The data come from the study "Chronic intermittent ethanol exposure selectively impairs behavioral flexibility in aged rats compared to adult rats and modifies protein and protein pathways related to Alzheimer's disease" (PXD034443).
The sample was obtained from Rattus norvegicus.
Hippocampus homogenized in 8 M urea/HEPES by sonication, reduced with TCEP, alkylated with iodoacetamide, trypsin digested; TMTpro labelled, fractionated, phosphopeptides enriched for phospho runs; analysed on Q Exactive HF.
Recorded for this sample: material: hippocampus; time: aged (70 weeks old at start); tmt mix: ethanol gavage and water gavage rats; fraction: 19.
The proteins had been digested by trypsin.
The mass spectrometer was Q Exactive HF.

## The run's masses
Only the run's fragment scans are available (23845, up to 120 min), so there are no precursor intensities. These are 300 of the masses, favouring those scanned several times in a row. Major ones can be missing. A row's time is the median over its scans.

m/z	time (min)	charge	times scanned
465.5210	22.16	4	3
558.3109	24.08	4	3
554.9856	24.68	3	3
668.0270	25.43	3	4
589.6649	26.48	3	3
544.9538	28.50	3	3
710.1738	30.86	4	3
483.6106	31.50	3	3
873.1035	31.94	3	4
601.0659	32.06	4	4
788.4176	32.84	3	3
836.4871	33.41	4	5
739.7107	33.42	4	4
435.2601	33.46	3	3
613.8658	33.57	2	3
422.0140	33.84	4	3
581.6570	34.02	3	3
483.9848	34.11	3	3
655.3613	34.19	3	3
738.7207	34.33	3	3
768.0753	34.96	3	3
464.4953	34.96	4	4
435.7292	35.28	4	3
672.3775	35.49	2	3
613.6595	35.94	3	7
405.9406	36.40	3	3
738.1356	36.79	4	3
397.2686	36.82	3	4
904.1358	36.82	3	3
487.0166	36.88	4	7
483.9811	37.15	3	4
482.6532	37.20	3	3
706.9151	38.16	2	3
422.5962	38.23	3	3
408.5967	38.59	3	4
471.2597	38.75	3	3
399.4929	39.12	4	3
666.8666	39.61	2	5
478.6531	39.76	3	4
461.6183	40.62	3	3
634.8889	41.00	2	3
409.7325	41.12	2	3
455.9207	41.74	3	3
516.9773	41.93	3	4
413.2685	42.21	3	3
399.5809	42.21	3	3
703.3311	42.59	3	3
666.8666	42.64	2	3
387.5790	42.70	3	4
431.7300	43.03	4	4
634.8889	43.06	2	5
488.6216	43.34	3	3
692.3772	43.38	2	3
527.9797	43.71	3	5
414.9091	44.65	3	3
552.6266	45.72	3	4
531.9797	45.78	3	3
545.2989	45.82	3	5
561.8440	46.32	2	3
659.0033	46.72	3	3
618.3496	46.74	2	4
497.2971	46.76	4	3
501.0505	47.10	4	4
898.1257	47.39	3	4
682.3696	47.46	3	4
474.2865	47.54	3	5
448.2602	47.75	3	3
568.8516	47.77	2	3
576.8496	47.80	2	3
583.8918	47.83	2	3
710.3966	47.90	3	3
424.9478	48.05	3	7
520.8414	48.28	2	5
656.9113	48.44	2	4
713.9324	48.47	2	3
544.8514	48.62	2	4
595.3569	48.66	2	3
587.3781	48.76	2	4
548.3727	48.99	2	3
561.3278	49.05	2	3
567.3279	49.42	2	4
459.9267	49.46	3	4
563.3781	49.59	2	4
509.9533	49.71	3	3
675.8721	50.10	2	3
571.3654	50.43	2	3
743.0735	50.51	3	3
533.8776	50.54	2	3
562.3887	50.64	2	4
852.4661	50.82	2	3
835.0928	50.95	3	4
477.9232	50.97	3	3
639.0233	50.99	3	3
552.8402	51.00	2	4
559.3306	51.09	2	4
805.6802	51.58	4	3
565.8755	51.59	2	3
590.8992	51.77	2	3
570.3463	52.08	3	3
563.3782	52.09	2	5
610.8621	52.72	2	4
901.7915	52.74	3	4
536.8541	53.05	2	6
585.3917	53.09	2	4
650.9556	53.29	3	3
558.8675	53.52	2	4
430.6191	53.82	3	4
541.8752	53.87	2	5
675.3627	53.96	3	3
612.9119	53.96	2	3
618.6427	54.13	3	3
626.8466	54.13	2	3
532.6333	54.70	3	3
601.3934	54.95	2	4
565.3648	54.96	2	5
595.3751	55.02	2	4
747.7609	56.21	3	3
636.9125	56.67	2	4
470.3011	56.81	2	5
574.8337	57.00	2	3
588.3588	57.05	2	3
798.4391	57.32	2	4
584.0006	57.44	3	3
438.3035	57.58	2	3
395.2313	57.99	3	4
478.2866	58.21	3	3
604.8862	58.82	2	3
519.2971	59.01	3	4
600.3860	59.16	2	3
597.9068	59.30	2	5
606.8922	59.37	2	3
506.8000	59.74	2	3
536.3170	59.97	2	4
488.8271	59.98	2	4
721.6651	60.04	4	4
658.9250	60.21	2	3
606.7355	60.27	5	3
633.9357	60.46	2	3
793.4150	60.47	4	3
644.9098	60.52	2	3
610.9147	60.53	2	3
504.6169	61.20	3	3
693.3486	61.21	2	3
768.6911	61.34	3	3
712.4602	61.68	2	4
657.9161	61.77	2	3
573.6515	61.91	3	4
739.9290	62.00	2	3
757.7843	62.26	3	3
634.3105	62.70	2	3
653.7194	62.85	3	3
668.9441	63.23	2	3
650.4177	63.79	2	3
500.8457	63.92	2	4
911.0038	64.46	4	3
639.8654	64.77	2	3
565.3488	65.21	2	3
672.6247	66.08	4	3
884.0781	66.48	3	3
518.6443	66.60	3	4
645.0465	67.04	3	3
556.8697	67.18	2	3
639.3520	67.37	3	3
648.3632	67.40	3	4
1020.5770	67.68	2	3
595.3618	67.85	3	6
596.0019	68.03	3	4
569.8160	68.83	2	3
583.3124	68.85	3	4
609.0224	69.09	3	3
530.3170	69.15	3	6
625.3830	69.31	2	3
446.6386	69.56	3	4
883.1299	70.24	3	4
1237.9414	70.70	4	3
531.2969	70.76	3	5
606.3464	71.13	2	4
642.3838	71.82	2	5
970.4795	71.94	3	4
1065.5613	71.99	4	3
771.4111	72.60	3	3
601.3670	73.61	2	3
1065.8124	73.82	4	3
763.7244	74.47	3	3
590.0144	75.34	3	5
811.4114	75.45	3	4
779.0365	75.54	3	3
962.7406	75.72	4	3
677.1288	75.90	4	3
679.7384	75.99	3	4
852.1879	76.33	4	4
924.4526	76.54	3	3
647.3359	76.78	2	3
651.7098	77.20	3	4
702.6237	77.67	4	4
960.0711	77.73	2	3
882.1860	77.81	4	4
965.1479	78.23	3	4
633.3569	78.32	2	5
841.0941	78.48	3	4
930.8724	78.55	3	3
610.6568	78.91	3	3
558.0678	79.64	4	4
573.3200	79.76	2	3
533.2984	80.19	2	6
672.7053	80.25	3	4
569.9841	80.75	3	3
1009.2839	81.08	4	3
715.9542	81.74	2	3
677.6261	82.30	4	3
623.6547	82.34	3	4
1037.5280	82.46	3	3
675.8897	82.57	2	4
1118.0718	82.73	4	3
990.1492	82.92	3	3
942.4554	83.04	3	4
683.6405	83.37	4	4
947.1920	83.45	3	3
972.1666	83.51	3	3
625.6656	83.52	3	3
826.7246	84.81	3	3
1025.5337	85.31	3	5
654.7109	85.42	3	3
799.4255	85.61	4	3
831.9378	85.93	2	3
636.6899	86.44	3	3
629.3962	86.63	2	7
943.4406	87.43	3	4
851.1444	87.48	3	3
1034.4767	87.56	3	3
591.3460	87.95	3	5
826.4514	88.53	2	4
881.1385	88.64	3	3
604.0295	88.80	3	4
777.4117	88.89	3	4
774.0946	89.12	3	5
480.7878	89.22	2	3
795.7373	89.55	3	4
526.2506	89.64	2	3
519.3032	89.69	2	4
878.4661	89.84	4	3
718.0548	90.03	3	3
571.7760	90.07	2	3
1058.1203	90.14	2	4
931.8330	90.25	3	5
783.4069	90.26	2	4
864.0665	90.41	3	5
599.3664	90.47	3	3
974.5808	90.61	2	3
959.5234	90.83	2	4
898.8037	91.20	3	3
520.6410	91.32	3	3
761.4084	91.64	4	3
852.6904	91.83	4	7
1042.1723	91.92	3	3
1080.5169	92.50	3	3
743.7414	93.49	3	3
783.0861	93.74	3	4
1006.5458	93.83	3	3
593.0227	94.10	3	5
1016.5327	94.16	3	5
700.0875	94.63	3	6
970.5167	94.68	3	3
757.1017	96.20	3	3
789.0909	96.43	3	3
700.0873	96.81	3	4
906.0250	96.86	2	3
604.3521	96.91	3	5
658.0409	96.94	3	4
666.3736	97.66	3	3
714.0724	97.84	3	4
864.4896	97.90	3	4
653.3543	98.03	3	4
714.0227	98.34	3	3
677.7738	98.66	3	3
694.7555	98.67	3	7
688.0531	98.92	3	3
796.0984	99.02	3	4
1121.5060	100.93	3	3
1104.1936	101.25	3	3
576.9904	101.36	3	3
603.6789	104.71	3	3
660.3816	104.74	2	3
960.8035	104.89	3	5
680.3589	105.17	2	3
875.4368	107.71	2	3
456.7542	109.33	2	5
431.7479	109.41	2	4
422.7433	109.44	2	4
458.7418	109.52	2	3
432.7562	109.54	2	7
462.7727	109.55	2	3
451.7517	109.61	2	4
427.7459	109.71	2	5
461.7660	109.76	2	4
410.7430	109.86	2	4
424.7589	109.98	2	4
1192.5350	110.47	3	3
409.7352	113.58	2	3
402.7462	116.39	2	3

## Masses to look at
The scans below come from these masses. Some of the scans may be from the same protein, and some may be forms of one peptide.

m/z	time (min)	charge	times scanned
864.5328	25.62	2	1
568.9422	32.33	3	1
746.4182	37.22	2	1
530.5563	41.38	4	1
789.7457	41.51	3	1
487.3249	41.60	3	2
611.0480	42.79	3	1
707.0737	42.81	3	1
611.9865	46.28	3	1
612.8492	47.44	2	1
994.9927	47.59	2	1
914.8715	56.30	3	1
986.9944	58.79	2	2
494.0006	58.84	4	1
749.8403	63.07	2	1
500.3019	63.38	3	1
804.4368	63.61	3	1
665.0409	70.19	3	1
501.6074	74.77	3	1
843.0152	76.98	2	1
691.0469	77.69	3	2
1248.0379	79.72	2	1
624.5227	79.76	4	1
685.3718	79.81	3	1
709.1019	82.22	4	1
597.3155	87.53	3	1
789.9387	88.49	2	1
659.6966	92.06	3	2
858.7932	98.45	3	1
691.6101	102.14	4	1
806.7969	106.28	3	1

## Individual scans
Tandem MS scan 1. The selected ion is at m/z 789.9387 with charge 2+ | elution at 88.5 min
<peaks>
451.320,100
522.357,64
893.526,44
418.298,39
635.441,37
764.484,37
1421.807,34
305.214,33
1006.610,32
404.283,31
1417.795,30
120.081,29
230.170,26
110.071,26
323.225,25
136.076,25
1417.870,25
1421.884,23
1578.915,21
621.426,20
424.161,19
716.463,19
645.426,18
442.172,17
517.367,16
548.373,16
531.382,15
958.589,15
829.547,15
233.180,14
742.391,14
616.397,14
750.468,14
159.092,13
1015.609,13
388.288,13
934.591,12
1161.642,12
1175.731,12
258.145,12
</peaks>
Top candidate: EWSGLLEELAK[TMTpro]
Conf.: confident, 99%
Competing matches: none in contention
Source protein: ATP-dependent 6-phosphofructokinase, platelet type (Pfkp, P47860)
Fragment ions: 159.092 (Imm-W), 258.145 (SGL internal), 305.214 (tag ion), 442.172 (b4-H2O), 451.320 (y1), 522.357 (y2), 635.441 (y3), 764.484 (y4), 893.526 (y5), 1006.610 (y6)

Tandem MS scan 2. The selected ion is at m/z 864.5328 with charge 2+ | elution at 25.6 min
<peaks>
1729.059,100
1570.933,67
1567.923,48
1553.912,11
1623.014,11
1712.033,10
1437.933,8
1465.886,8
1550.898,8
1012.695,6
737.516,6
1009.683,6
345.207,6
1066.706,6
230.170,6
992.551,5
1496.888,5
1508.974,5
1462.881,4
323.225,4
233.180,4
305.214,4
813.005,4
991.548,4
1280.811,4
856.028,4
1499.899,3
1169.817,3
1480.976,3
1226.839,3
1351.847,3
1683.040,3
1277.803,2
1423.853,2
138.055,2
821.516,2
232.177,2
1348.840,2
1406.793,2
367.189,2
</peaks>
Top candidate: [TMTpro]-K[TMTpro]K[TMTpro]GPNANS
Conf.: probable, 90%
Competing matches: none in contention
Source protein: Small ribosomal subunit protein eS30 (Fau, P62864)
Fragment ions: 305.214 (tag ion), 737.516 (b1), 991.548 (y7), 1169.817 (b2), 1226.839 (b3), 1437.933 (b5), 1480.976 (a6), 1508.974 (b6), 1623.014 (b7)

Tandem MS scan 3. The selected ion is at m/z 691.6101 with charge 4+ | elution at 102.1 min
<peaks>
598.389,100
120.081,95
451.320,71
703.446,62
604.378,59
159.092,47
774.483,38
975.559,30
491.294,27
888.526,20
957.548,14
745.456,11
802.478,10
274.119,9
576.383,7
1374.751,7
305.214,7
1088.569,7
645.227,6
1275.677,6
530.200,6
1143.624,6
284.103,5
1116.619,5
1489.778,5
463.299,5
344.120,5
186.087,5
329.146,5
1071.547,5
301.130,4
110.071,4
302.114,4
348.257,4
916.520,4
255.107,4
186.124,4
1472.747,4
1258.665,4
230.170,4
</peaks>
Top candidate: [TMTpro]-WLVANSWNVDWGDNGFFK[TMTpro]
Conf.: confident, 99%
Competing matches: none in contention
Source protein: Cathepsin B (Ctsb, P00787)
Fragment ions: 120.081 (Imm-F), 159.092 (Imm-W), 186.087 (AN internal), 274.119 (SW internal), 301.130 (WN internal), 302.114 (DW internal), 305.214 (tag ion), 329.146 (NVD internal), 344.120 (GDNG internal), 451.320 (y1), 463.299 (a1), 491.294 (b1), 576.383 (a2), 598.389 (y2), 604.378 (b2), 703.446 (b3), 745.456 (y3), 774.483 (b4), 802.478 (y4), 888.526 (b5), 916.520 (y5), 957.548 (b6-H2O), 975.559 (b6), 1071.547 (y7-NH3), 1088.569 (y7), 1143.624 (b7-H2O), 1258.665 (b8-NH3), 1275.677 (b8), 1374.751 (b9), 1472.747 (b10-NH3), 1489.778 (b10)

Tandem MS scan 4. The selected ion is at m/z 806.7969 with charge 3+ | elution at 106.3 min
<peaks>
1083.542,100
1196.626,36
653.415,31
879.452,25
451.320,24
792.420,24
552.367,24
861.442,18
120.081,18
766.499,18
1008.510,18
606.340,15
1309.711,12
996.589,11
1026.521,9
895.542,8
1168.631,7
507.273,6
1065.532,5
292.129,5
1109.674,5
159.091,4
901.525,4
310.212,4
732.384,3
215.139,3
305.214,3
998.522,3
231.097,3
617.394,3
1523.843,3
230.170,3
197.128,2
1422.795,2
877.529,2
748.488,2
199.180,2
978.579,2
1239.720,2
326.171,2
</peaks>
Top candidate: [TMTpro]-SDVWSFGILLTELTTK[TMTpro]
Conf.: confident, 99%
Competing matches: none in contention
Source protein: Proto-oncogene tyrosine-protein kinase Src (Src, Q9WUD9)
Fragment ions: 120.081 (Imm-F), 159.091 (Imm-W), 197.128 (LT-H2O internal), 215.139 (LT internal), 231.097 (TE internal), 292.129 (SFG internal), 305.214 (tag ion), 451.320 (y1), 507.273 (b2), 552.367 (y2), 606.340 (b3), 653.415 (y3), 748.488 (y4-H2O), 766.499 (y4), 792.420 (b4), 861.442 (b5-H2O), 877.529 (y5-H2O), 879.452 (b5), 895.542 (y5), 978.579 (y6-H2O), 996.589 (y6), 998.522 (a6), 1008.510 (b6-H2O), 1026.521 (b6), 1065.532 (b7-H2O), 1083.542 (b7), 1109.674 (y7), 1168.631 (a8), 1196.626 (b8), 1309.711 (b9), 1422.795 (b10), 1523.843 (b11)

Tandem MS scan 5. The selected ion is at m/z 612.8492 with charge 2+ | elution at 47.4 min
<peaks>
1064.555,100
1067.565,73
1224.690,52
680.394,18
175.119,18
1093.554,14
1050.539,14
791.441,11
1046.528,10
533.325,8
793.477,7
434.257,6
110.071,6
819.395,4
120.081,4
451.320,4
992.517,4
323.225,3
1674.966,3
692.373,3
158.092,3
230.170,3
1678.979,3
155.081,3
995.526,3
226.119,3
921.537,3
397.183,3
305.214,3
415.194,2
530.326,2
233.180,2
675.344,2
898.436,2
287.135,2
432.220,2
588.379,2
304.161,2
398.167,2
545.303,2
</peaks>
Top candidate: [TMTpro]-EVFIQER
Conf.: confident, 99%
Competing matches: none in contention
Source protein: Cortactin-binding protein 2 (Cttnbp2, Q2IBD4)
Fragment ions: 120.081 (Imm-F), 158.092 (y1-NH3), 175.119 (y1), 287.135 (y2-NH3), 304.161 (y2), 305.214 (tag ion), 415.194 (y3-NH3), 432.220 (y3), 434.257 (b1), 533.325 (b2), 545.303 (y4), 675.344 (y5-NH3), 680.394 (b3), 692.373 (y5), 791.441 (y6), 793.477 (b4), 921.537 (b5), 1224.690 (parent)

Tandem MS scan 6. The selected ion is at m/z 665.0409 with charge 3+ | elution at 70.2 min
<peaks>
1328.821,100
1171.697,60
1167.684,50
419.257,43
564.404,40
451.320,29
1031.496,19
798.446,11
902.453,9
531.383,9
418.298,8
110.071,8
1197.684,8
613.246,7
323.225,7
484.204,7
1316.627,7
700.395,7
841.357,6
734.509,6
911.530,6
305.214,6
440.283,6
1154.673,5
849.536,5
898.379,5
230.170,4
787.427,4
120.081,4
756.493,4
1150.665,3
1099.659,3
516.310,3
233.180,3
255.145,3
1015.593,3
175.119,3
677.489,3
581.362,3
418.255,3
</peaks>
Top candidate: [TMTpro]-NPPSSDELDGIIK[TMTpro]
Conf.: confident, 99%
Competing matches: none in contention
Source protein: Conserved oligomeric Golgi complex subunit 5 (Cog5, A0A8I6G993)
Fragment ions: 305.214 (tag ion), 419.257 (b1), 451.320 (y1), 484.204 (PPSSD internal), 516.310 (b2), 564.404 (y2), 613.246 (PPSSDE internal), 677.489 (y3), 700.395 (b4), 734.509 (y4), 787.427 (b5), 849.536 (y5), 902.453 (b6), 1031.496 (b7), 1316.627 (b10)

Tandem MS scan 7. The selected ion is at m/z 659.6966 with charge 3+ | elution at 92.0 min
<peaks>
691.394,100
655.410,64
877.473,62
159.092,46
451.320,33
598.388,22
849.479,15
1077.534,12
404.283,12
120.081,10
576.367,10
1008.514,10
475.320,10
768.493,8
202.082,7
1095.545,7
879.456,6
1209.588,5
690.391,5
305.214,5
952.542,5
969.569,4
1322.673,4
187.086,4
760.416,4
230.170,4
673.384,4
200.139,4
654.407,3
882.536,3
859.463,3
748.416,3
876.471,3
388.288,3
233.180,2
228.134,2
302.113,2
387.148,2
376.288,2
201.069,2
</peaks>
Top candidate: [TMTpro]-VATDWMSNLGFK[TMTpro]
Conf.: confident, 99%
Competing matches: none in contention
Source protein: Formin-like 1 (Fmnl1, A0A8I5ZYX6)
Fragment ions: 120.081 (Imm-F), 159.092 (Imm-W), 200.139 (NL-CO internal), 202.082 (SN internal), 228.134 (NL internal), 302.113 (DW internal), 305.214 (tag ion), 376.288 (a1), 404.283 (b1), 451.320 (y1), 475.320 (b2), 576.367 (b3), 598.388 (y2), 655.410 (y3), 673.384 (b4-H2O), 691.394 (b4), 768.493 (y4), 849.479 (a5), 859.463 (b5-H2O), 877.473 (b5), 882.536 (y5), 952.542 (y6-NH3), 969.569 (y6), 1008.514 (b6), 1077.534 (b7-H2O), 1095.545 (b7), 1209.588 (b8), 1322.673 (b9)

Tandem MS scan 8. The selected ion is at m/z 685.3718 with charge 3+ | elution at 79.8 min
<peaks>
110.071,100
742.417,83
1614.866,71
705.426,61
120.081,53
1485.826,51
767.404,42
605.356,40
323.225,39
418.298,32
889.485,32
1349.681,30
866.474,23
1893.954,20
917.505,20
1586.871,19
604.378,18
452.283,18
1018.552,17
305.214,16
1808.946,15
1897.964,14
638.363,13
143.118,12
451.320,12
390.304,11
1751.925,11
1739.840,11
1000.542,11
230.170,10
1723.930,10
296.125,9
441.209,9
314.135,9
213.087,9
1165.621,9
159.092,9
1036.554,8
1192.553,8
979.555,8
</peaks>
Top candidate: [TMTpro]-IWTPDTFFHN[Ammonia-loss]GK[TMTpro]
Conf.: likely, 75%
Competing matches: none in contention
Source protein: Gamma-aminobutyric acid receptor subunit alpha-1 (Gabra1, P62813) (or a close relative), if the peptide is right
Fragment ions: 110.071 (Imm-H), 120.081 (Imm-F), 159.092 (Imm-W), 213.087 (PD internal), 296.125 (TPD-H2O internal), 305.214 (tag ion), 314.135 (TPD internal), 390.304 (a1), 418.298 (b1), 451.320 (y1), 604.378 (b2), 605.356 (y3), 705.426 (b3), 742.417 (y4), 889.485 (y5), 917.505 (b5), 1000.542 (b6-H2O), 1018.552 (b6), 1036.554 (y6), 1165.621 (b7), 1349.681 (y9)

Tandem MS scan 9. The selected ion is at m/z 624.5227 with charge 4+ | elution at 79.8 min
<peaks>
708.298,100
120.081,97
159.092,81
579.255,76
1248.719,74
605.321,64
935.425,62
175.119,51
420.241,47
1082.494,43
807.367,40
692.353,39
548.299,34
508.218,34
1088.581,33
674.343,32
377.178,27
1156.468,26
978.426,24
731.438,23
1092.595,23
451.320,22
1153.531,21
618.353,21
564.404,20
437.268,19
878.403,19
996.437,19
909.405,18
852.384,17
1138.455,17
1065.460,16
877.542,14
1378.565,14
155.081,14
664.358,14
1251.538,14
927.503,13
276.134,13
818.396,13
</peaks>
Top candidate: [TMTpro]-DQGSC[Carbamidomethyl]GSC[Carbamidomethyl]WAFGAVEAMSDR
Conf.: confident, 99%
Competing matches: none in contention
Source protein: Cathepsin B (Ctsb, P00787)
Fragment ions: 120.081 (Imm-F), 159.092 (Imm-W), 175.119 (y1), 276.134 (AFG internal), 377.178 (y3), 420.241 (b1), 508.218 (y4), 548.299 (b2), 579.255 (y5), 605.321 (b3), 664.358 (a4), 674.343 (b4-H2O), 692.353 (b4), 708.298 (y6), 807.367 (y7), 852.384 (b5), 878.403 (y8), 909.405 (b6), 935.425 (y9), 978.426 (b7-H2O), 996.437 (b7), 1065.460 (y10-NH3), 1082.494 (y10), 1138.455 (b8-H2O), 1153.531 (y11), 1156.468 (b8)

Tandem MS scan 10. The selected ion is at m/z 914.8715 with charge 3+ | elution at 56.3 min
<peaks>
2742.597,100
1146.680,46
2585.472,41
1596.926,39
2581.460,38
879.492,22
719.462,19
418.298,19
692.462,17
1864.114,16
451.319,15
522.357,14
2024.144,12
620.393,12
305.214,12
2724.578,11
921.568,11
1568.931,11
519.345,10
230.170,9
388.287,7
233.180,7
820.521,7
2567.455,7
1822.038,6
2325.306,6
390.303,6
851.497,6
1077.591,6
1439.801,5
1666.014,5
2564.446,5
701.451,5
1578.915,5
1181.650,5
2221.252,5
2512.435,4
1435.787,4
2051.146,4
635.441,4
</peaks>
Top candidate: [TMTpro]-LTTVC[Carbamidomethyl]PTSK[TMTpro]PQTQGLAK[TMTpro]
Conf.: confident, 99%
Competing matches: none in contention
Source protein: Proto-oncogene tyrosine-protein kinase Src (Src, Q9WUD9)
Fragment ions: 305.214 (tag ion), 390.303 (a1), 418.298 (b1), 451.319 (y1), 519.345 (b2), 522.357 (y2), 620.393 (b3), 635.441 (y3), 692.462 (y4), 701.451 (b4-H2O), 719.462 (b4), 820.521 (y5), 851.497 (a5), 879.492 (b5), 921.568 (y6), 1077.591 (b7), 1146.680 (y8), 1568.931 (a9), 1578.915 (b9-H2O), 1596.926 (b9), 1666.014 (y10), 1822.038 (b11), 1864.114 (y12), 2024.144 (y13), 2051.146 (b13), 2221.252 (b15), 2325.306 (y16), 2742.597 (parent)

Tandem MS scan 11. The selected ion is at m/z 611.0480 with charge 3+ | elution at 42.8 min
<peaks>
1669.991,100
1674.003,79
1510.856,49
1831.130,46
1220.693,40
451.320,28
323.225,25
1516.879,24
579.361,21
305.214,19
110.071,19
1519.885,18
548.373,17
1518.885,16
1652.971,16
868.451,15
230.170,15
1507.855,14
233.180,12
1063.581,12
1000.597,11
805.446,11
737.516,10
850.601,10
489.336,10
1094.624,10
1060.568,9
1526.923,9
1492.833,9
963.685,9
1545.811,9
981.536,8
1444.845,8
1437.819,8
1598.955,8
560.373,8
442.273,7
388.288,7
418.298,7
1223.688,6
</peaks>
Top candidate: [TMTpro]-K[TMTpro]LLC[Carbamidomethyl]QEK[TMTpro]
Conf.: probable, 90%
Competing matches: none in contention
Source protein: Protein phosphatase 4, regulatory subunit 4 (Ppp4r4, A0A8I6ADF5)
Fragment ions: 305.214 (tag ion), 451.320 (y1), 737.516 (b1), 850.601 (b2), 868.451 (y4), 963.685 (b3), 981.536 (y5), 1094.624 (y6), 1831.130 (parent)

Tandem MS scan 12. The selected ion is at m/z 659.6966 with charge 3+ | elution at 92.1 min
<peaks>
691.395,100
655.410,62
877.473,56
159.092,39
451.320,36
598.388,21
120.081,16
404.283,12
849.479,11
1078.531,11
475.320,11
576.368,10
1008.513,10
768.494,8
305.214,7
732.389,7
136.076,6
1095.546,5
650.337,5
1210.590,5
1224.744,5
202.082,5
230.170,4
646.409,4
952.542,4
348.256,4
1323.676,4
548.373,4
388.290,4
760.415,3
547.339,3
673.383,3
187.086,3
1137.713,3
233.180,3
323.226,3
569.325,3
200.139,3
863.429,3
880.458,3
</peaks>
Same precursor as scan 7 and at about the same time. Shared peaks include scan 7's b4, b5, b6, b7, y1, y2, y3 and y4.
Top candidate: [TMTpro]-VATDWMSNLGFK[TMTpro]
Conf.: confident, 99%
Competing matches: none in contention
Source protein: Formin-like 1 (Fmnl1, A0A8I5ZYX6)
Fragment ions: 120.081 (Imm-F), 159.092 (Imm-W), 202.082 (SN internal), 305.214 (tag ion), 404.283 (b1), 451.320 (y1), 475.320 (b2), 548.373 (a3), 576.368 (b3), 598.388 (y2), 655.410 (y3), 673.383 (b4-H2O), 691.395 (b4), 768.494 (y4), 849.479 (a5), 877.473 (b5), 952.542 (y6-NH3), 1008.513 (b6), 1095.546 (b7)

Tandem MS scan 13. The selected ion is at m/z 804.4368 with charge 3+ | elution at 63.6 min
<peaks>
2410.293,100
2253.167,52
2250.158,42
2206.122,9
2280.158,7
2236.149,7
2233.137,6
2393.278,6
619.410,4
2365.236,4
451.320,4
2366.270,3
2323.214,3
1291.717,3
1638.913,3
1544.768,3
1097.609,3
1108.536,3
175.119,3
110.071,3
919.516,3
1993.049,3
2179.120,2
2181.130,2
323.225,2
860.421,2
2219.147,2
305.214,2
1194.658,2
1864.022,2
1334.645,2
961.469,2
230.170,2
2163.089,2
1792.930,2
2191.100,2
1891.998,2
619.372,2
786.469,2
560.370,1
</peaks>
Top candidate: [TMTpro]-NTVTQALSR[Dimethyl]FTSPQAGASSR
Conf.: unlikely, 30%
Competing matches: none in contention
Source protein: Cortactin-binding protein 2 (Cttnbp2, Q2IBD4), if the peptide is right
Fragment ions: 175.119 (y1), 305.214 (tag ion), 619.372 (b3), 860.421 (y9), 919.516 (b6), 961.469 (y10), 1108.536 (y11), 1638.913 (b12), 1792.930 (y17), 1864.022 (b14), 1891.998 (y18), 1993.049 (y19)

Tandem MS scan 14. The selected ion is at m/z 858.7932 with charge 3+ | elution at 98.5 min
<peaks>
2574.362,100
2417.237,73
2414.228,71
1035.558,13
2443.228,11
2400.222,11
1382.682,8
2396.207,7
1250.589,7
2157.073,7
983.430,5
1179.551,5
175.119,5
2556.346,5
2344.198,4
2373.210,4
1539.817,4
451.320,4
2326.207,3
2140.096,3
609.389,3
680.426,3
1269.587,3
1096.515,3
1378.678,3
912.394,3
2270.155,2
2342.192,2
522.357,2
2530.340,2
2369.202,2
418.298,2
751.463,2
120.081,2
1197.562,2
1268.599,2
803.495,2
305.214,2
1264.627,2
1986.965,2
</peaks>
Top candidate: [TMTpro]-LGITNLC[Carbamidomethyl]VIGGDGSLTGANLFR, carrying a sodium ion in place of a proton (+21.982 Da) at an undetermined site
Conf.: possible, 40%
Competing matches: none in contention
Source protein: ATP-dependent 6-phosphofructokinase, platelet type (Pfkp, P47860), if the peptide is right
Fragment ions: 120.081 (Imm-F), 175.119 (y1), 305.214 (tag ion), 418.298 (b1), 803.495 (b5), 1035.558 (y10), 1268.599 (y13-H2O), 1269.587 (y13-NH3), 1539.817 (b12), 1986.965 (y19), 2140.096 (b19), 2157.073 (y21), 2574.362 (parent)

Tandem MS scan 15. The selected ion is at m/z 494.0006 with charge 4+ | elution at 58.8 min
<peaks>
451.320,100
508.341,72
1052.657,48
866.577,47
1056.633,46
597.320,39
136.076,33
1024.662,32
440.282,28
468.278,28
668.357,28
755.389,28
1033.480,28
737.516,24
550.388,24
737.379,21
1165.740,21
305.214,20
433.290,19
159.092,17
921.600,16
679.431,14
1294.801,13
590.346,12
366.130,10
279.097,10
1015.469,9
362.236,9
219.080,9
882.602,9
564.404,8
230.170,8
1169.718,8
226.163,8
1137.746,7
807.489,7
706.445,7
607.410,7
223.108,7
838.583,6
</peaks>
Top candidate: [TMTpro]-YEASYDMSDVGK[TMTpro]
Conf.: confident, 99%
Competing matches: none in contention
Source protein: ATP-dependent 6-phosphofructokinase, platelet type (Pfkp, P47860)
Fragment ions: 136.076 (Imm-Y), 219.080 (MS internal), 226.163 (y1++), 279.097 (YD internal), 305.214 (tag ion), 366.130 (SYD internal), 440.282 (a1), 451.320 (y1), 468.278 (b1), 508.341 (y2), 597.320 (b2), 607.410 (y3), 668.357 (b3), 737.379 (b4-H2O), 755.389 (b4), 1015.469 (b6-H2O), 1033.480 (b6)

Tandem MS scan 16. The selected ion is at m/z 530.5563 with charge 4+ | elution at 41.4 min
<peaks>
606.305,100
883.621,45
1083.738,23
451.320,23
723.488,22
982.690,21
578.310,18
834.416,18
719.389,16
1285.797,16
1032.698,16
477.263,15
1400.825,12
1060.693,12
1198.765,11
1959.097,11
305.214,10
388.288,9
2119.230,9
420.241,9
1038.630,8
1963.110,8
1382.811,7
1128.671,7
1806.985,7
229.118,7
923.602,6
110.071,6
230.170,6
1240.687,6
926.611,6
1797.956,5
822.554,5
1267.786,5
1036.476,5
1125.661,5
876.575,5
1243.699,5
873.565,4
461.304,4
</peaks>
Top candidate: [TMTpro]-N[Deamidated]GEIDSDTVK[TMTpro]K[TMTpro]
Conf.: confident, 99%
Competing matches: none in contention
Source protein: ATP-dependent 6-phosphofructokinase, platelet type (Pfkp, P47860)
Fragment ions: 229.118 (ID internal), 305.214 (tag ion), 420.241 (b1), 451.320 (y1), 477.263 (b2), 578.310 (a3), 606.305 (b3), 719.389 (b4), 834.416 (b5), 883.621 (y2), 982.690 (y3), 1036.476 (b7), 1083.738 (y4), 1198.765 (y5), 1267.786 (y6-H2O), 1285.797 (y6), 1382.811 (y7-H2O), 1400.825 (y7)

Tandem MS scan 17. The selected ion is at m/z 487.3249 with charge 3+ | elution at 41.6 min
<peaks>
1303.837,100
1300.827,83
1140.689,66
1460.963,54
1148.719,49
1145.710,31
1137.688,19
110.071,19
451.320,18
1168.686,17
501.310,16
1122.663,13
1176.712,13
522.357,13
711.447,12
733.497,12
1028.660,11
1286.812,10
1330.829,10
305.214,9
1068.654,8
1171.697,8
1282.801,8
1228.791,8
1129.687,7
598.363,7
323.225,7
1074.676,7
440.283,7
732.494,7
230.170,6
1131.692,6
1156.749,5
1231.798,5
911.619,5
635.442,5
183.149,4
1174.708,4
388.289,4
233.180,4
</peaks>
Top candidate: [TMTpro]-GRPLPLAK[TMTpro]
Conf.: probable, 90%
Competing matches: none in contention
Source protein: Family with sequence similarity 171, member B (Fam171b, D3ZTG3)
Fragment ions: 305.214 (tag ion), 451.320 (y1), 501.310 (b2-NH3), 522.357 (y2), 598.363 (b3-NH3), 635.442 (y3), 711.447 (b4-NH3), 732.494 (y4)

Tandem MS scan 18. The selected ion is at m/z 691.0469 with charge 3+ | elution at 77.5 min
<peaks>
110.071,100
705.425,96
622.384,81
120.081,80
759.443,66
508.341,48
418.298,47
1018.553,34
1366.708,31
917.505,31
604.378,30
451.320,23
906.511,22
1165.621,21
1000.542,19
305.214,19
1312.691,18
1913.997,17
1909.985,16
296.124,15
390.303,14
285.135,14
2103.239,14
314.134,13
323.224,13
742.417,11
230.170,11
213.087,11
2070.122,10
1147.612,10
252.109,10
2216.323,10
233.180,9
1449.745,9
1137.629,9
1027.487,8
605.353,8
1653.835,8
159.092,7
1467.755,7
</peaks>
Top candidate: [TMTpro]-IWTPDTFFHNGK[TMTpro]
Conf.: confident, 99%
Competing matches: none in contention
Source protein: Gamma-aminobutyric acid receptor subunit alpha-1 (Gabra1, P62813) (or a close relative)
Fragment ions: 110.071 (Imm-H), 120.081 (Imm-F), 159.092 (Imm-W), 213.087 (PD internal), 252.109 (HN internal), 285.135 (FH internal), 296.124 (TPD-H2O internal), 305.214 (tag ion), 314.134 (TPD internal), 390.303 (a1), 418.298 (b1), 451.320 (y1), 508.341 (y2), 604.378 (b2), 605.353 (y3-NH3), 622.384 (y3), 705.425 (b3), 742.417 (y4-NH3), 759.443 (y4), 906.511 (y5), 917.505 (b5), 1000.542 (b6-H2O), 1018.553 (b6), 1137.629 (a7), 1147.612 (b7-H2O), 1165.621 (b7), 1312.691 (b8), 1366.708 (y9), 1449.745 (b9), 1467.755 (y10), 1653.835 (y11)

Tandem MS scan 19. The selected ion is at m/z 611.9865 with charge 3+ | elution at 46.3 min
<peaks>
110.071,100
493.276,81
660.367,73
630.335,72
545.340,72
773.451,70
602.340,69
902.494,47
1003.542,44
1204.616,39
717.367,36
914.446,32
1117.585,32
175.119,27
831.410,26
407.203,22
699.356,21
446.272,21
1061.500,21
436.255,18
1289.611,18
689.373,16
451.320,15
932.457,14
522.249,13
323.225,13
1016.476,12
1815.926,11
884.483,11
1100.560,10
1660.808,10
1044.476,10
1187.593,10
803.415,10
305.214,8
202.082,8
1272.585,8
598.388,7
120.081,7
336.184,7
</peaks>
Top candidate: [TMTpro]-MGHSNTEIDVASLR
Conf.: confident, 99%
Competing matches: none in contention
Source protein: a variant or close relative of S-adenosylhomocysteine hydrolase-like protein 1 (Ahcyl1, B5DFN2)
Fragment ions: 110.071 (Imm-H), 175.119 (y1), 202.082 (SN internal), 305.214 (tag ion), 407.203 (b5-H2O++), 436.255 (b1), 446.272 (y4), 493.276 (b2), 522.249 (b7-H2O++), 545.340 (y5), 602.340 (a3), 630.335 (b3), 660.367 (y6), 689.373 (a4), 699.356 (b4-H2O), 717.367 (b4), 773.451 (y7), 803.415 (a5), 831.410 (b5), 884.483 (y8-H2O), 902.494 (y8), 914.446 (b6-H2O), 932.457 (b6), 1003.542 (y9), 1044.476 (b7-NH3), 1061.500 (b7), 1100.560 (y10-NH3), 1117.585 (y10), 1187.593 (y11-NH3), 1204.616 (y11), 1272.585 (b9-NH3), 1289.611 (b9)

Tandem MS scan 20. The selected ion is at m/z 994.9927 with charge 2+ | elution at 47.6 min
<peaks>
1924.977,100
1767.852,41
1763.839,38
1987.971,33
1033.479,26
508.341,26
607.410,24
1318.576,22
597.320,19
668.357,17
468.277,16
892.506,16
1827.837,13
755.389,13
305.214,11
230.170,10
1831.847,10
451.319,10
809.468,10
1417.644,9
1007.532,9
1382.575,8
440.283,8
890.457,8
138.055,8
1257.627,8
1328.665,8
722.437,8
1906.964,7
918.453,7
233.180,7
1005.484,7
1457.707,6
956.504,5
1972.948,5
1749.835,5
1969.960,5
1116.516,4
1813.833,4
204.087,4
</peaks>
Compared with scan 15, this peptide measures about 16.00 Da heavier. Shared peaks include scan 15's b1, b2, b3, b4, b6, y1, y2 and y3.
Top candidate: [TMTpro]-YEASYDM[Oxidation]SDVGK[TMTpro]
Conf.: confident, 99%
Competing matches: none in contention
Source protein: ATP-dependent 6-phosphofructokinase, platelet type (Pfkp, P47860)
Fragment ions: 305.214 (tag ion), 440.283 (a1), 451.319 (y1), 468.277 (b1), 508.341 (y2), 597.320 (b2), 607.410 (y3), 668.357 (b3), 722.437 (y4), 755.389 (b4), 809.468 (y5), 890.457 (a5), 892.506 (y6-CH4SO), 918.453 (b5), 956.504 (y6), 1005.484 (a6), 1007.532 (y7-CH4SO), 1033.479 (b6), 1116.516 (b7-CH4SO), 1257.627 (y9-CH4SO), 1318.576 (b9-CH4SO), 1328.665 (y10-CH4SO), 1382.575 (b9), 1417.644 (b10-CH4SO), 1457.707 (y11-CH4SO)

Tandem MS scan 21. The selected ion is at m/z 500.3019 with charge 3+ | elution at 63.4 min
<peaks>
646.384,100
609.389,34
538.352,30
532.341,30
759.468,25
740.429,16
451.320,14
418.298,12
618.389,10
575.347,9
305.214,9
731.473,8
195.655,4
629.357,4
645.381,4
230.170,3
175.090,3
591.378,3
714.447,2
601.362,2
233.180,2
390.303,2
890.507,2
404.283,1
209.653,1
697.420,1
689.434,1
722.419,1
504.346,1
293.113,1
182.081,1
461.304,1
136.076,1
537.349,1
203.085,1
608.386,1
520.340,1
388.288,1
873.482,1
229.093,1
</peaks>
Top candidate: [TMTpro]-LNNLMASK[TMTpro]
Conf.: confident, 99%
Competing matches: none in contention
Source protein: Gamma-aminobutyric acid receptor subunit alpha-1 (Gabra1, P62813)
Fragment ions: 175.090 (MA-CO internal), 203.085 (MA internal), 229.093 (NN internal), 305.214 (tag ion), 390.303 (a1), 418.298 (b1), 451.320 (y1), 504.346 (a2), 520.340 (y2-H2O), 532.341 (b2), 538.352 (y2), 591.378 (y3-H2O), 609.389 (y3), 618.389 (a3), 629.357 (b3-NH3), 646.384 (b3), 722.419 (y4-H2O), 731.473 (a4), 740.429 (y4), 759.468 (b4), 873.482 (b5-NH3), 890.507 (b5)

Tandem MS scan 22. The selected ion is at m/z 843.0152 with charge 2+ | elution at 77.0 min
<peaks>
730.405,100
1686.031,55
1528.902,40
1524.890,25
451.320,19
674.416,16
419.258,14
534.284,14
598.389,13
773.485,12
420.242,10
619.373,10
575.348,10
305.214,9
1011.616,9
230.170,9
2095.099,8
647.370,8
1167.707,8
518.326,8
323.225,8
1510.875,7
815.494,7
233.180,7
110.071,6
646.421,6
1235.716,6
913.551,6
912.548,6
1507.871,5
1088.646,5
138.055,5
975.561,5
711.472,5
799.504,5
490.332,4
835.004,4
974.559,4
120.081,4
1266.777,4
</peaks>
Top candidate: [TMTpro]-NVGVVNSLFK[TMTpro]
Conf.: confident, 99%
Competing matches: none in contention
Source protein: Conserved oligomeric Golgi complex subunit 5 (Cog5, A0A8I6G993)
Fragment ions: 120.081 (Imm-F), 305.214 (tag ion), 419.258 (b1), 451.320 (y1), 490.332 (a2), 518.326 (b2), 575.348 (b3), 598.389 (y2), 646.421 (a4), 674.416 (b4), 711.472 (y3), 773.485 (b5), 912.548 (y5), 913.551 (y5 isotope), 974.559 (b7), 975.561 (b7 isotope), 1011.616 (y6), 1167.707 (y8), 1266.777 (y9)

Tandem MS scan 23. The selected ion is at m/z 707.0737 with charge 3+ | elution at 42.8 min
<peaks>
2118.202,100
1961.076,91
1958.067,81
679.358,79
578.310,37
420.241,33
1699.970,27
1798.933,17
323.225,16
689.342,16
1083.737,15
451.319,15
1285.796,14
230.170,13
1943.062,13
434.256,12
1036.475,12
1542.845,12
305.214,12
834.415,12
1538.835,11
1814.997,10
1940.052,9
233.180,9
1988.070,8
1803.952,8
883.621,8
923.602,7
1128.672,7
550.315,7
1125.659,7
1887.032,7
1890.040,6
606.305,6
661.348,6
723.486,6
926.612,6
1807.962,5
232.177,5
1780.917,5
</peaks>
The same neutral mass as scan 16, at another charge. The peaks in common include that scan's b1, b3, b5, b7, y1, y2, y4 and y6.
Top candidate: [TMTpro]-N[Deamidated]GEIDSDTVK[TMTpro]K[TMTpro]
Conf.: confident, 99%
Competing matches: none in contention
Source protein: ATP-dependent 6-phosphofructokinase, platelet type (Pfkp, P47860)
Fragment ions: 305.214 (tag ion), 420.241 (b1), 451.319 (y1), 578.310 (a3), 606.305 (b3), 834.415 (b5), 883.621 (y2), 1036.475 (b7), 1083.737 (y4), 1285.796 (y6), 1699.970 (y10)

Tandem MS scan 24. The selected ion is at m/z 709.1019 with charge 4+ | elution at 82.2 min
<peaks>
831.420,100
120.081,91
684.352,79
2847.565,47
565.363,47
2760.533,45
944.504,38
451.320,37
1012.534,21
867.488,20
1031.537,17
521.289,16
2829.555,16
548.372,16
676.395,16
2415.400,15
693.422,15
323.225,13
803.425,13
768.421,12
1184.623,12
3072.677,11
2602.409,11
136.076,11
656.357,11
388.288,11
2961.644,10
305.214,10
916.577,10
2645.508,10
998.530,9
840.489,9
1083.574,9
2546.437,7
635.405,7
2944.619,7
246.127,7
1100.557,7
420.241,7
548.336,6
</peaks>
Top candidate: [TMTpro]-DTYFLSSEEC[Carbamidomethyl]ITAGDFQNK[TMTpro]
Conf.: confident, 99%
Competing matches: none in contention
Source protein: Nuclear protein localization protein 4 homolog (Nploc4, Q9ES54)
Fragment ions: 120.081 (Imm-F), 136.076 (Imm-Y), 305.214 (tag ion), 420.241 (b1), 451.320 (y1), 521.289 (b2), 548.336 (y2-NH3), 565.363 (y2), 656.357 (a3), 676.395 (y3-NH3), 684.352 (b3), 693.422 (y3), 803.425 (a4), 831.420 (b4), 840.489 (y4), 944.504 (b5), 1012.534 (y6), 1031.537 (b6), 1083.574 (y7), 1100.557 (b7-H2O), 1184.623 (y8)

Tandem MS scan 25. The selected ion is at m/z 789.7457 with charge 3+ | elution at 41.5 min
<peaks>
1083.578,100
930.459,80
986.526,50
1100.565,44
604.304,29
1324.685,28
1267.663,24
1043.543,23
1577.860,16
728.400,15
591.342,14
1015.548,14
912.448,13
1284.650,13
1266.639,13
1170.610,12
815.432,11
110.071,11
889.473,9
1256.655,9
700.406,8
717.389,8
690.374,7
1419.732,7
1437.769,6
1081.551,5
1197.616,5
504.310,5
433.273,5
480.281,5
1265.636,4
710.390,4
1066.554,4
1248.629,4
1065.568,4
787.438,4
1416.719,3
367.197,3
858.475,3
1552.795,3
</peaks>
Top candidate: [TMTpro]-QASHSDLGPSPPTALPSSASR
Conf.: confident, 99%
Competing matches: none in contention
Source protein: Cortactin-binding protein 2 (Cttnbp2, Q2IBD4)
Fragment ions: 110.071 (Imm-H), 367.197 (PPTA internal), 433.273 (b1), 480.281 (PPTAL internal), 504.310 (b2), 591.342 (b3), 604.304 (y6), 700.406 (a4), 710.390 (b4-H2O), 717.389 (y7), 728.400 (b4), 787.438 (a5), 815.432 (b5), 889.473 (y9), 912.448 (b6-H2O), 930.459 (b6), 986.526 (y10), 1015.548 (a7), 1043.543 (b7), 1065.568 (y11-H2O), 1066.554 (y11-NH3), 1083.578 (y11), 1100.565 (b8), 1170.610 (y12), 1197.616 (b9), 1256.655 (a10), 1266.639 (b10-H2O), 1267.663 (y13), 1284.650 (b10), 1324.685 (y14), 1437.769 (y15), 1552.795 (y16)

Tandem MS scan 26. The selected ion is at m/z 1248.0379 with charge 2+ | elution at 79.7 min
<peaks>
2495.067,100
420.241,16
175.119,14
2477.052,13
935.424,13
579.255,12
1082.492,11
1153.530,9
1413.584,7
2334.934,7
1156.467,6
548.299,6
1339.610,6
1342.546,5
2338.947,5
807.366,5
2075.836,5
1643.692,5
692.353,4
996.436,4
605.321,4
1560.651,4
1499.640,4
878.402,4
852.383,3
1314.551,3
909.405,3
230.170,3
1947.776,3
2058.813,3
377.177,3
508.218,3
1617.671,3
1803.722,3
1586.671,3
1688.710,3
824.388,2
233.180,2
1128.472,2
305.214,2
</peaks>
The same neutral mass as scan 9, at another charge and at about the same time. Shared peaks include scan 9's y3, y4, y5, y7, y8, y9, y10 and y11.
Top candidate: [TMTpro]-DQGSC[Carbamidomethyl]GSC[Carbamidomethyl]WAFGAVEAMSDR
Conf.: confident, 99%
Competing matches: none in contention
Source protein: Cathepsin B (Ctsb, P00787)
Fragment ions: 175.119 (y1), 305.214 (tag ion), 377.177 (y3), 420.241 (b1), 508.218 (y4), 548.299 (b2), 579.255 (y5), 605.321 (b3), 692.353 (b4), 807.366 (y7), 824.388 (a5), 852.383 (b5), 878.402 (y8), 909.405 (b6), 935.424 (y9), 996.436 (b7), 1082.492 (y10), 1128.472 (a8), 1153.530 (y11), 1156.467 (b8), 1314.551 (a9), 1339.610 (y12), 1342.546 (b9), 1413.584 (b10), 1499.640 (y13), 1560.651 (b11), 1586.671 (y14), 1617.671 (b12), 1643.692 (y15), 1688.710 (b13), 1803.722 (y16), 1947.776 (y18), 2058.813 (y19-NH3), 2075.836 (y19), 2495.067 (parent)

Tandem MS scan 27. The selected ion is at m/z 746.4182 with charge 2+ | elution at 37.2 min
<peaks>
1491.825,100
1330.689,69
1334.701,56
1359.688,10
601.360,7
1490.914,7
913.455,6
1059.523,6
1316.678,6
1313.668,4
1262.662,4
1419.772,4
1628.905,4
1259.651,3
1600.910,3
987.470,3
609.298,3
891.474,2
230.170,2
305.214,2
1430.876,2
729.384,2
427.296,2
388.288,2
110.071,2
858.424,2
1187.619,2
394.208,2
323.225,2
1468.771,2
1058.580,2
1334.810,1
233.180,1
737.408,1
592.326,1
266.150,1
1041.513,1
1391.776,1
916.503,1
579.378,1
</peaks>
Top candidate: [TMTpro]-AAESIDQK[TMTpro] plus a sodium ion in place of a proton (+21.982 Da), site not determined
Conf.: unlikely, 25%
Competing matches: none in contention
Source protein: Formin-binding protein 1 (Fnbp1, Q8R511), if the peptide is right
Fragment ions: 305.214 (tag ion), 579.378 (y2), 737.408 (parent-H2O++), 913.455 (b6), 916.503 (y5), 1041.513 (b7), 1491.825 (parent)

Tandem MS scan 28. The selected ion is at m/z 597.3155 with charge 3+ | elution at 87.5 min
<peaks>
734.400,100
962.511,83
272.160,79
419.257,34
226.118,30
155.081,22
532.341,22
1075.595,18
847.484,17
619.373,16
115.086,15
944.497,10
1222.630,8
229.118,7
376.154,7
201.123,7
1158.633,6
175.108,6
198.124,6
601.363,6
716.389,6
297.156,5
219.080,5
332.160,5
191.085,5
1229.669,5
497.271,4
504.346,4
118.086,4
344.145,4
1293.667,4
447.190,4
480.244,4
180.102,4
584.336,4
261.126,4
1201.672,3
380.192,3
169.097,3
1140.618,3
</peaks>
Top candidate: [TMTpro]-NLSDIDLM[Oxidation]APQPGV
Conf.: confident, 99%
Competing matches: none in contention
Source protein: RCG43475 (Tomm6, A6JII8)
Fragment ions: 118.086 (y1), 155.081 (PG internal), 169.097 (AP internal), 175.108 (y2), 191.085 (M[Oxidation]A-CO internal), 198.124 (PQ-CO internal), 201.123 (LS internal), 219.080 (M[Oxidation]A internal), 226.118 (PQ internal), 229.118 (DI internal), 261.126 (LM[Oxidation] internal), 272.160 (y3), 297.156 (APQ internal), 344.145 (DID internal), 376.154 (DLM[Oxidation] internal), 380.192 (PQPG internal), 419.257 (b1), 447.190 (DLM[Oxidation]A internal), 480.244 (y5-NH3), 497.271 (y5), 504.346 (a2), 532.341 (b2), 601.363 (b3-H2O), 619.373 (b3), 716.389 (b4-H2O), 734.400 (b4), 847.484 (b5), 944.497 (b6-H2O), 962.511 (b6), 1075.595 (b7), 1158.633 (b8-CH4SO), 1222.630 (b8), 1229.669 (b9-CH4SO), 1293.667 (b9)

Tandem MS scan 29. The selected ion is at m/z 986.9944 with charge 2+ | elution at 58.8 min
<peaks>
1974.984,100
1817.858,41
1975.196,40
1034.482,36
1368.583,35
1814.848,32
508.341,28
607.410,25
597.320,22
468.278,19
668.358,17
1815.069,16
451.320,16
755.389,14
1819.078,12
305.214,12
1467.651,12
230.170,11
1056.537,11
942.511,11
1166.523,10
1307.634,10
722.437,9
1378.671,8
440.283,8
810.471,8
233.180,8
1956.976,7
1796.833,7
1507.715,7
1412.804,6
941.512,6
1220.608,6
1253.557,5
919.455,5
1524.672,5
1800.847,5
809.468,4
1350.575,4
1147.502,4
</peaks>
The same neutral mass as scan 15, at another charge and at about the same time. The peaks in common include that scan's b1, b2, b3, b4, y1, y2 and y3.
Top candidate: [TMTpro]-YEASYDMSDVGK[TMTpro]
Conf.: confident, 99%
Competing matches: none in contention
Source protein: ATP-dependent 6-phosphofructokinase, platelet type (Pfkp, P47860)
Fragment ions: 305.214 (tag ion), 440.283 (a1), 451.320 (y1), 468.278 (b1), 508.341 (y2), 597.320 (b2), 607.410 (y3), 668.358 (b3), 722.437 (y4), 755.389 (b4), 809.468 (y5)

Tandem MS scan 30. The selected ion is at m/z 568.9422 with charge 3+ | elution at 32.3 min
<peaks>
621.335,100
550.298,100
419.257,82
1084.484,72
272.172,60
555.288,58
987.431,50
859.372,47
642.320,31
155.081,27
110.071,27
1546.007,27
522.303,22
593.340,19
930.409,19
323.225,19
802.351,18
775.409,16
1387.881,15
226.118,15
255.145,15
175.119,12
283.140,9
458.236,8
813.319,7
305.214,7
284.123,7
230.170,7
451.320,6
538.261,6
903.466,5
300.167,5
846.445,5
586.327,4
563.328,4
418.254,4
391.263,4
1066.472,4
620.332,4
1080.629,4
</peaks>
Top candidate: [TMTpro]-NMAPGAGC[Carbamidomethyl]SPGEPR
Conf.: confident, 99%
Competing matches: none in contention
Source protein: Tankyrase 1 binding protein 1 (Tnks1bp1, D3ZF26)
Fragment ions: 155.081 (PG internal), 175.119 (y1), 226.118 (APG internal), 255.145 (y2-NH3), 272.172 (y2), 283.140 (PGAG internal), 284.123 (PGE internal), 305.214 (tag ion), 391.263 (a1), 419.257 (b1), 458.236 (y4), 522.303 (a2), 538.261 (y5-NH3), 550.298 (b2), 555.288 (y5), 593.340 (a3), 621.335 (b3), 642.320 (y6), 775.409 (b5), 802.351 (y7), 846.445 (b6), 859.372 (y8), 903.466 (b7), 930.409 (y9), 987.431 (y10), 1066.472 (y11-H2O), 1084.484 (y11)

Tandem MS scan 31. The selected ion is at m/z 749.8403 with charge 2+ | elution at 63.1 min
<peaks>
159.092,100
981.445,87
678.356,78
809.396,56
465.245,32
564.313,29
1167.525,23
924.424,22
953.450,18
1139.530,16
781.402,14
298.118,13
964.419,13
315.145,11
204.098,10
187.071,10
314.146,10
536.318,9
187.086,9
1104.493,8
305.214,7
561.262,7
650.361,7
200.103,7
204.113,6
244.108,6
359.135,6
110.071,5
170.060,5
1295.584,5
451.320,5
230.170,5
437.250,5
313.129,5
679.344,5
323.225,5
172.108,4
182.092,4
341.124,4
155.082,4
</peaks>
Top candidate: [TMTpro]-C[Carbamidomethyl]VNMDGWQAN
Conf.: confident, 99%
Competing matches: none in contention
Source protein: S-adenosylhomocysteine hydrolase-like protein 1 (Ahcyl1, B5DFN2)
Fragment ions: 159.092 (Imm-W), 172.108 (QA-CO internal), 187.071 (y2-NH3), 200.103 (QA internal), 204.098 (y2), 244.108 (GW internal), 305.214 (tag ion), 314.146 (y3-H2O), 315.145 (WQ internal), 359.135 (DGW internal), 437.250 (a1), 465.245 (b1), 536.318 (a2), 564.313 (b2), 650.361 (a3), 678.356 (b3), 781.402 (a4), 809.396 (b4), 924.424 (b5), 953.450 (a6), 964.419 (b6-NH3), 981.445 (b6), 1139.530 (a7), 1167.525 (b7), 1295.584 (b8)

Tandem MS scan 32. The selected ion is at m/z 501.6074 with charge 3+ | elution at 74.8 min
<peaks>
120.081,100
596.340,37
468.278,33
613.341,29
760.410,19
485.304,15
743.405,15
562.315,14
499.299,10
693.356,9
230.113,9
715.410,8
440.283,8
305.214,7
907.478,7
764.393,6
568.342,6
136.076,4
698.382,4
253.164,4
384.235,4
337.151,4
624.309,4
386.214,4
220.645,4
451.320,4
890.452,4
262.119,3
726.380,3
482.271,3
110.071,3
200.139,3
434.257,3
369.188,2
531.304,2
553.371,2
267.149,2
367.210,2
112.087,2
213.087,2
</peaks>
Top candidate: [TMTpro]-YQFFNLRPN
Conf.: confident, 99%
Competing matches: none in contention
Source protein: RIMS-binding protein 2 (Rimbp2, Q9JIR1)
Fragment ions: 112.087 (Imm-R-NH3), 120.081 (Imm-F), 136.076 (Imm-Y), 213.087 (y2-NH3), 230.113 (y2), 262.119 (FN internal), 305.214 (tag ion), 369.188 (y3-NH3), 384.235 (NLR internal), 386.214 (y3), 440.283 (a1), 468.278 (b1), 482.271 (y4-NH3), 499.299 (y4), 531.304 (FNLR internal), 568.342 (a2), 596.340 (b2), 613.341 (y5), 715.410 (a3), 726.380 (b3-NH3), 743.405 (b3), 760.410 (y6), 890.452 (y7-NH3), 907.478 (y7)

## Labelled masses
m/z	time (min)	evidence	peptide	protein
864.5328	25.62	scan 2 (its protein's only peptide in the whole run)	[TMTpro]-K[TMTpro]K[TMTpro]GPNANS	Fau (rests on one peptide)
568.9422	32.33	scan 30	[TMTpro]-NMAPGAGC[Carbamidomethyl]SPGEPR	Tnks1bp1
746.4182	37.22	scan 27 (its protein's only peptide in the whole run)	[TMTpro]-AAESIDQK[TMTpro] + a sodium ion in place of a proton (+21.982 Da) (site open) (only a guess)	Fnbp1, if the peptide is right (rests on one peptide)
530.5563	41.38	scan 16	[TMTpro]-N[Deamidated]GEIDSDTVK[TMTpro]K[TMTpro]	Pfkp
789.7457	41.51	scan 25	[TMTpro]-QASHSDLGPSPPTALPSSASR	Cttnbp2
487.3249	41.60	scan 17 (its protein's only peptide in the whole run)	[TMTpro]-GRPLPLAK[TMTpro]	Fam171b (rests on one peptide)
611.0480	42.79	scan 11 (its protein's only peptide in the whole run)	[TMTpro]-K[TMTpro]LLC[Carbamidomethyl]QEK[TMTpro]	Ppp4r4 (rests on one peptide)
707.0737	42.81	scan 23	[TMTpro]-N[Deamidated]GEIDSDTVK[TMTpro]K[TMTpro]	Pfkp
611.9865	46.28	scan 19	[TMTpro]-MGHSNTEIDVASLR	a variant or close relative of Ahcyl1
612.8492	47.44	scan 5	[TMTpro]-EVFIQER	Cttnbp2
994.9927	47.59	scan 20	[TMTpro]-YEASYDM[Oxidation]SDVGK[TMTpro]	Pfkp
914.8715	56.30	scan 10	[TMTpro]-LTTVC[Carbamidomethyl]PTSK[TMTpro]PQTQGLAK[TMTpro]	Src
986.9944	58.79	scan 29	[TMTpro]-YEASYDMSDVGK[TMTpro]	Pfkp
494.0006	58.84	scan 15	[TMTpro]-YEASYDMSDVGK[TMTpro]	Pfkp
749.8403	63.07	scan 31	[TMTpro]-C[Carbamidomethyl]VNMDGWQAN	Ahcyl1
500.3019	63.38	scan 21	[TMTpro]-LNNLMASK[TMTpro]	Gabra1
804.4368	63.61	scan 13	[TMTpro]-NTVTQALSR[Dimethyl]FTSPQAGASSR (only a guess)	Cttnbp2, if the peptide is right
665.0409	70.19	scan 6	[TMTpro]-NPPSSDELDGIIK[TMTpro]	Cog5
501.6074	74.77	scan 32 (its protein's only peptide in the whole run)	[TMTpro]-YQFFNLRPN	Rimbp2 (rests on one peptide)
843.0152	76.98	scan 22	[TMTpro]-NVGVVNSLFK[TMTpro]	Cog5
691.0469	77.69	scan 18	[TMTpro]-IWTPDTFFHNGK[TMTpro]	Gabra1 (or a close relative)
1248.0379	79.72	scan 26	[TMTpro]-DQGSC[Carbamidomethyl]GSC[Carbamidomethyl]WAFGAVEAMSDR	Ctsb
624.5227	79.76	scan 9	[TMTpro]-DQGSC[Carbamidomethyl]GSC[Carbamidomethyl]WAFGAVEAMSDR	Ctsb
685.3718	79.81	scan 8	[TMTpro]-IWTPDTFFHN[Ammonia-loss]GK[TMTpro] (uncertain)	Gabra1 (or a close relative), if the peptide is right
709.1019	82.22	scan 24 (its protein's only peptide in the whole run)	[TMTpro]-DTYFLSSEEC[Carbamidomethyl]ITAGDFQNK[TMTpro]	Nploc4 (rests on one peptide)
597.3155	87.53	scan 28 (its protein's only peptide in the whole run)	[TMTpro]-NLSDIDLM[Oxidation]APQPGV	Tomm6 (rests on one peptide)
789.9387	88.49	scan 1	EWSGLLEELAK[TMTpro]	Pfkp
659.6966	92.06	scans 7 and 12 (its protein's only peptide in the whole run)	[TMTpro]-VATDWMSNLGFK[TMTpro]	Fmnl1 (rests on one peptide)
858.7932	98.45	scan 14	[TMTpro]-LGITNLC[Carbamidomethyl]VIGGDGSLTGANLFR + a sodium ion in place of a proton (+21.982 Da) (site open) (only a guess)	Pfkp, if the peptide is right
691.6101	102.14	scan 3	[TMTpro]-WLVANSWNVDWGDNGFFK[TMTpro]	Ctsb
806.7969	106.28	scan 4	[TMTpro]-SDVWSFGILLTELTTK[TMTpro]	Src

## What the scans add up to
- Scans 1, 15, 16, 20, 23 and 29: 3 peptides of ATP-dependent 6-phosphofructokinase, platelet type (Pfkp, P47860). These scans cover residues 140-161 and 764-775 of its 788 residues. Scan 14 may belong here too.
- Scans 3, 9 and 26: 2 peptides of Cathepsin B (Ctsb, P00787). These scans cover residues 101-120 and 294-311 of its 339 residues.
- Scans 4 and 10: 2 peptides of Proto-oncogene tyrosine-protein kinase Src (Src, Q9WUD9). These scans cover residues 244-260 and 446-461 of its 536 residues.
- Scans 5 and 25: 2 peptides of Cortactin-binding protein 2 (Cttnbp2, Q2IBD4). These scans cover residues 68-74 and 358-378 of its 1649 residues. Scan 13 may belong here too.
- Scans 6 and 22: 2 peptides of Conserved oligomeric Golgi complex subunit 5 (Cog5, A0A8I6G993). These scans cover residues 476-488 and 546-555 of its 856 residues.
- Scans 18 and 21: 2 peptides of Gamma-aminobutyric acid receptor subunit alpha-1 (Gabra1, P62813). These scans cover residues 112-131 of its 455 residues. 1 of the peptides could also come from a close relative. Scan 8 may belong here too.
- Scans 19 and 31: 2 peptides of S-adenosylhomocysteine hydrolase-like protein 1 (Ahcyl1, B5DFN2) or of its close relatives.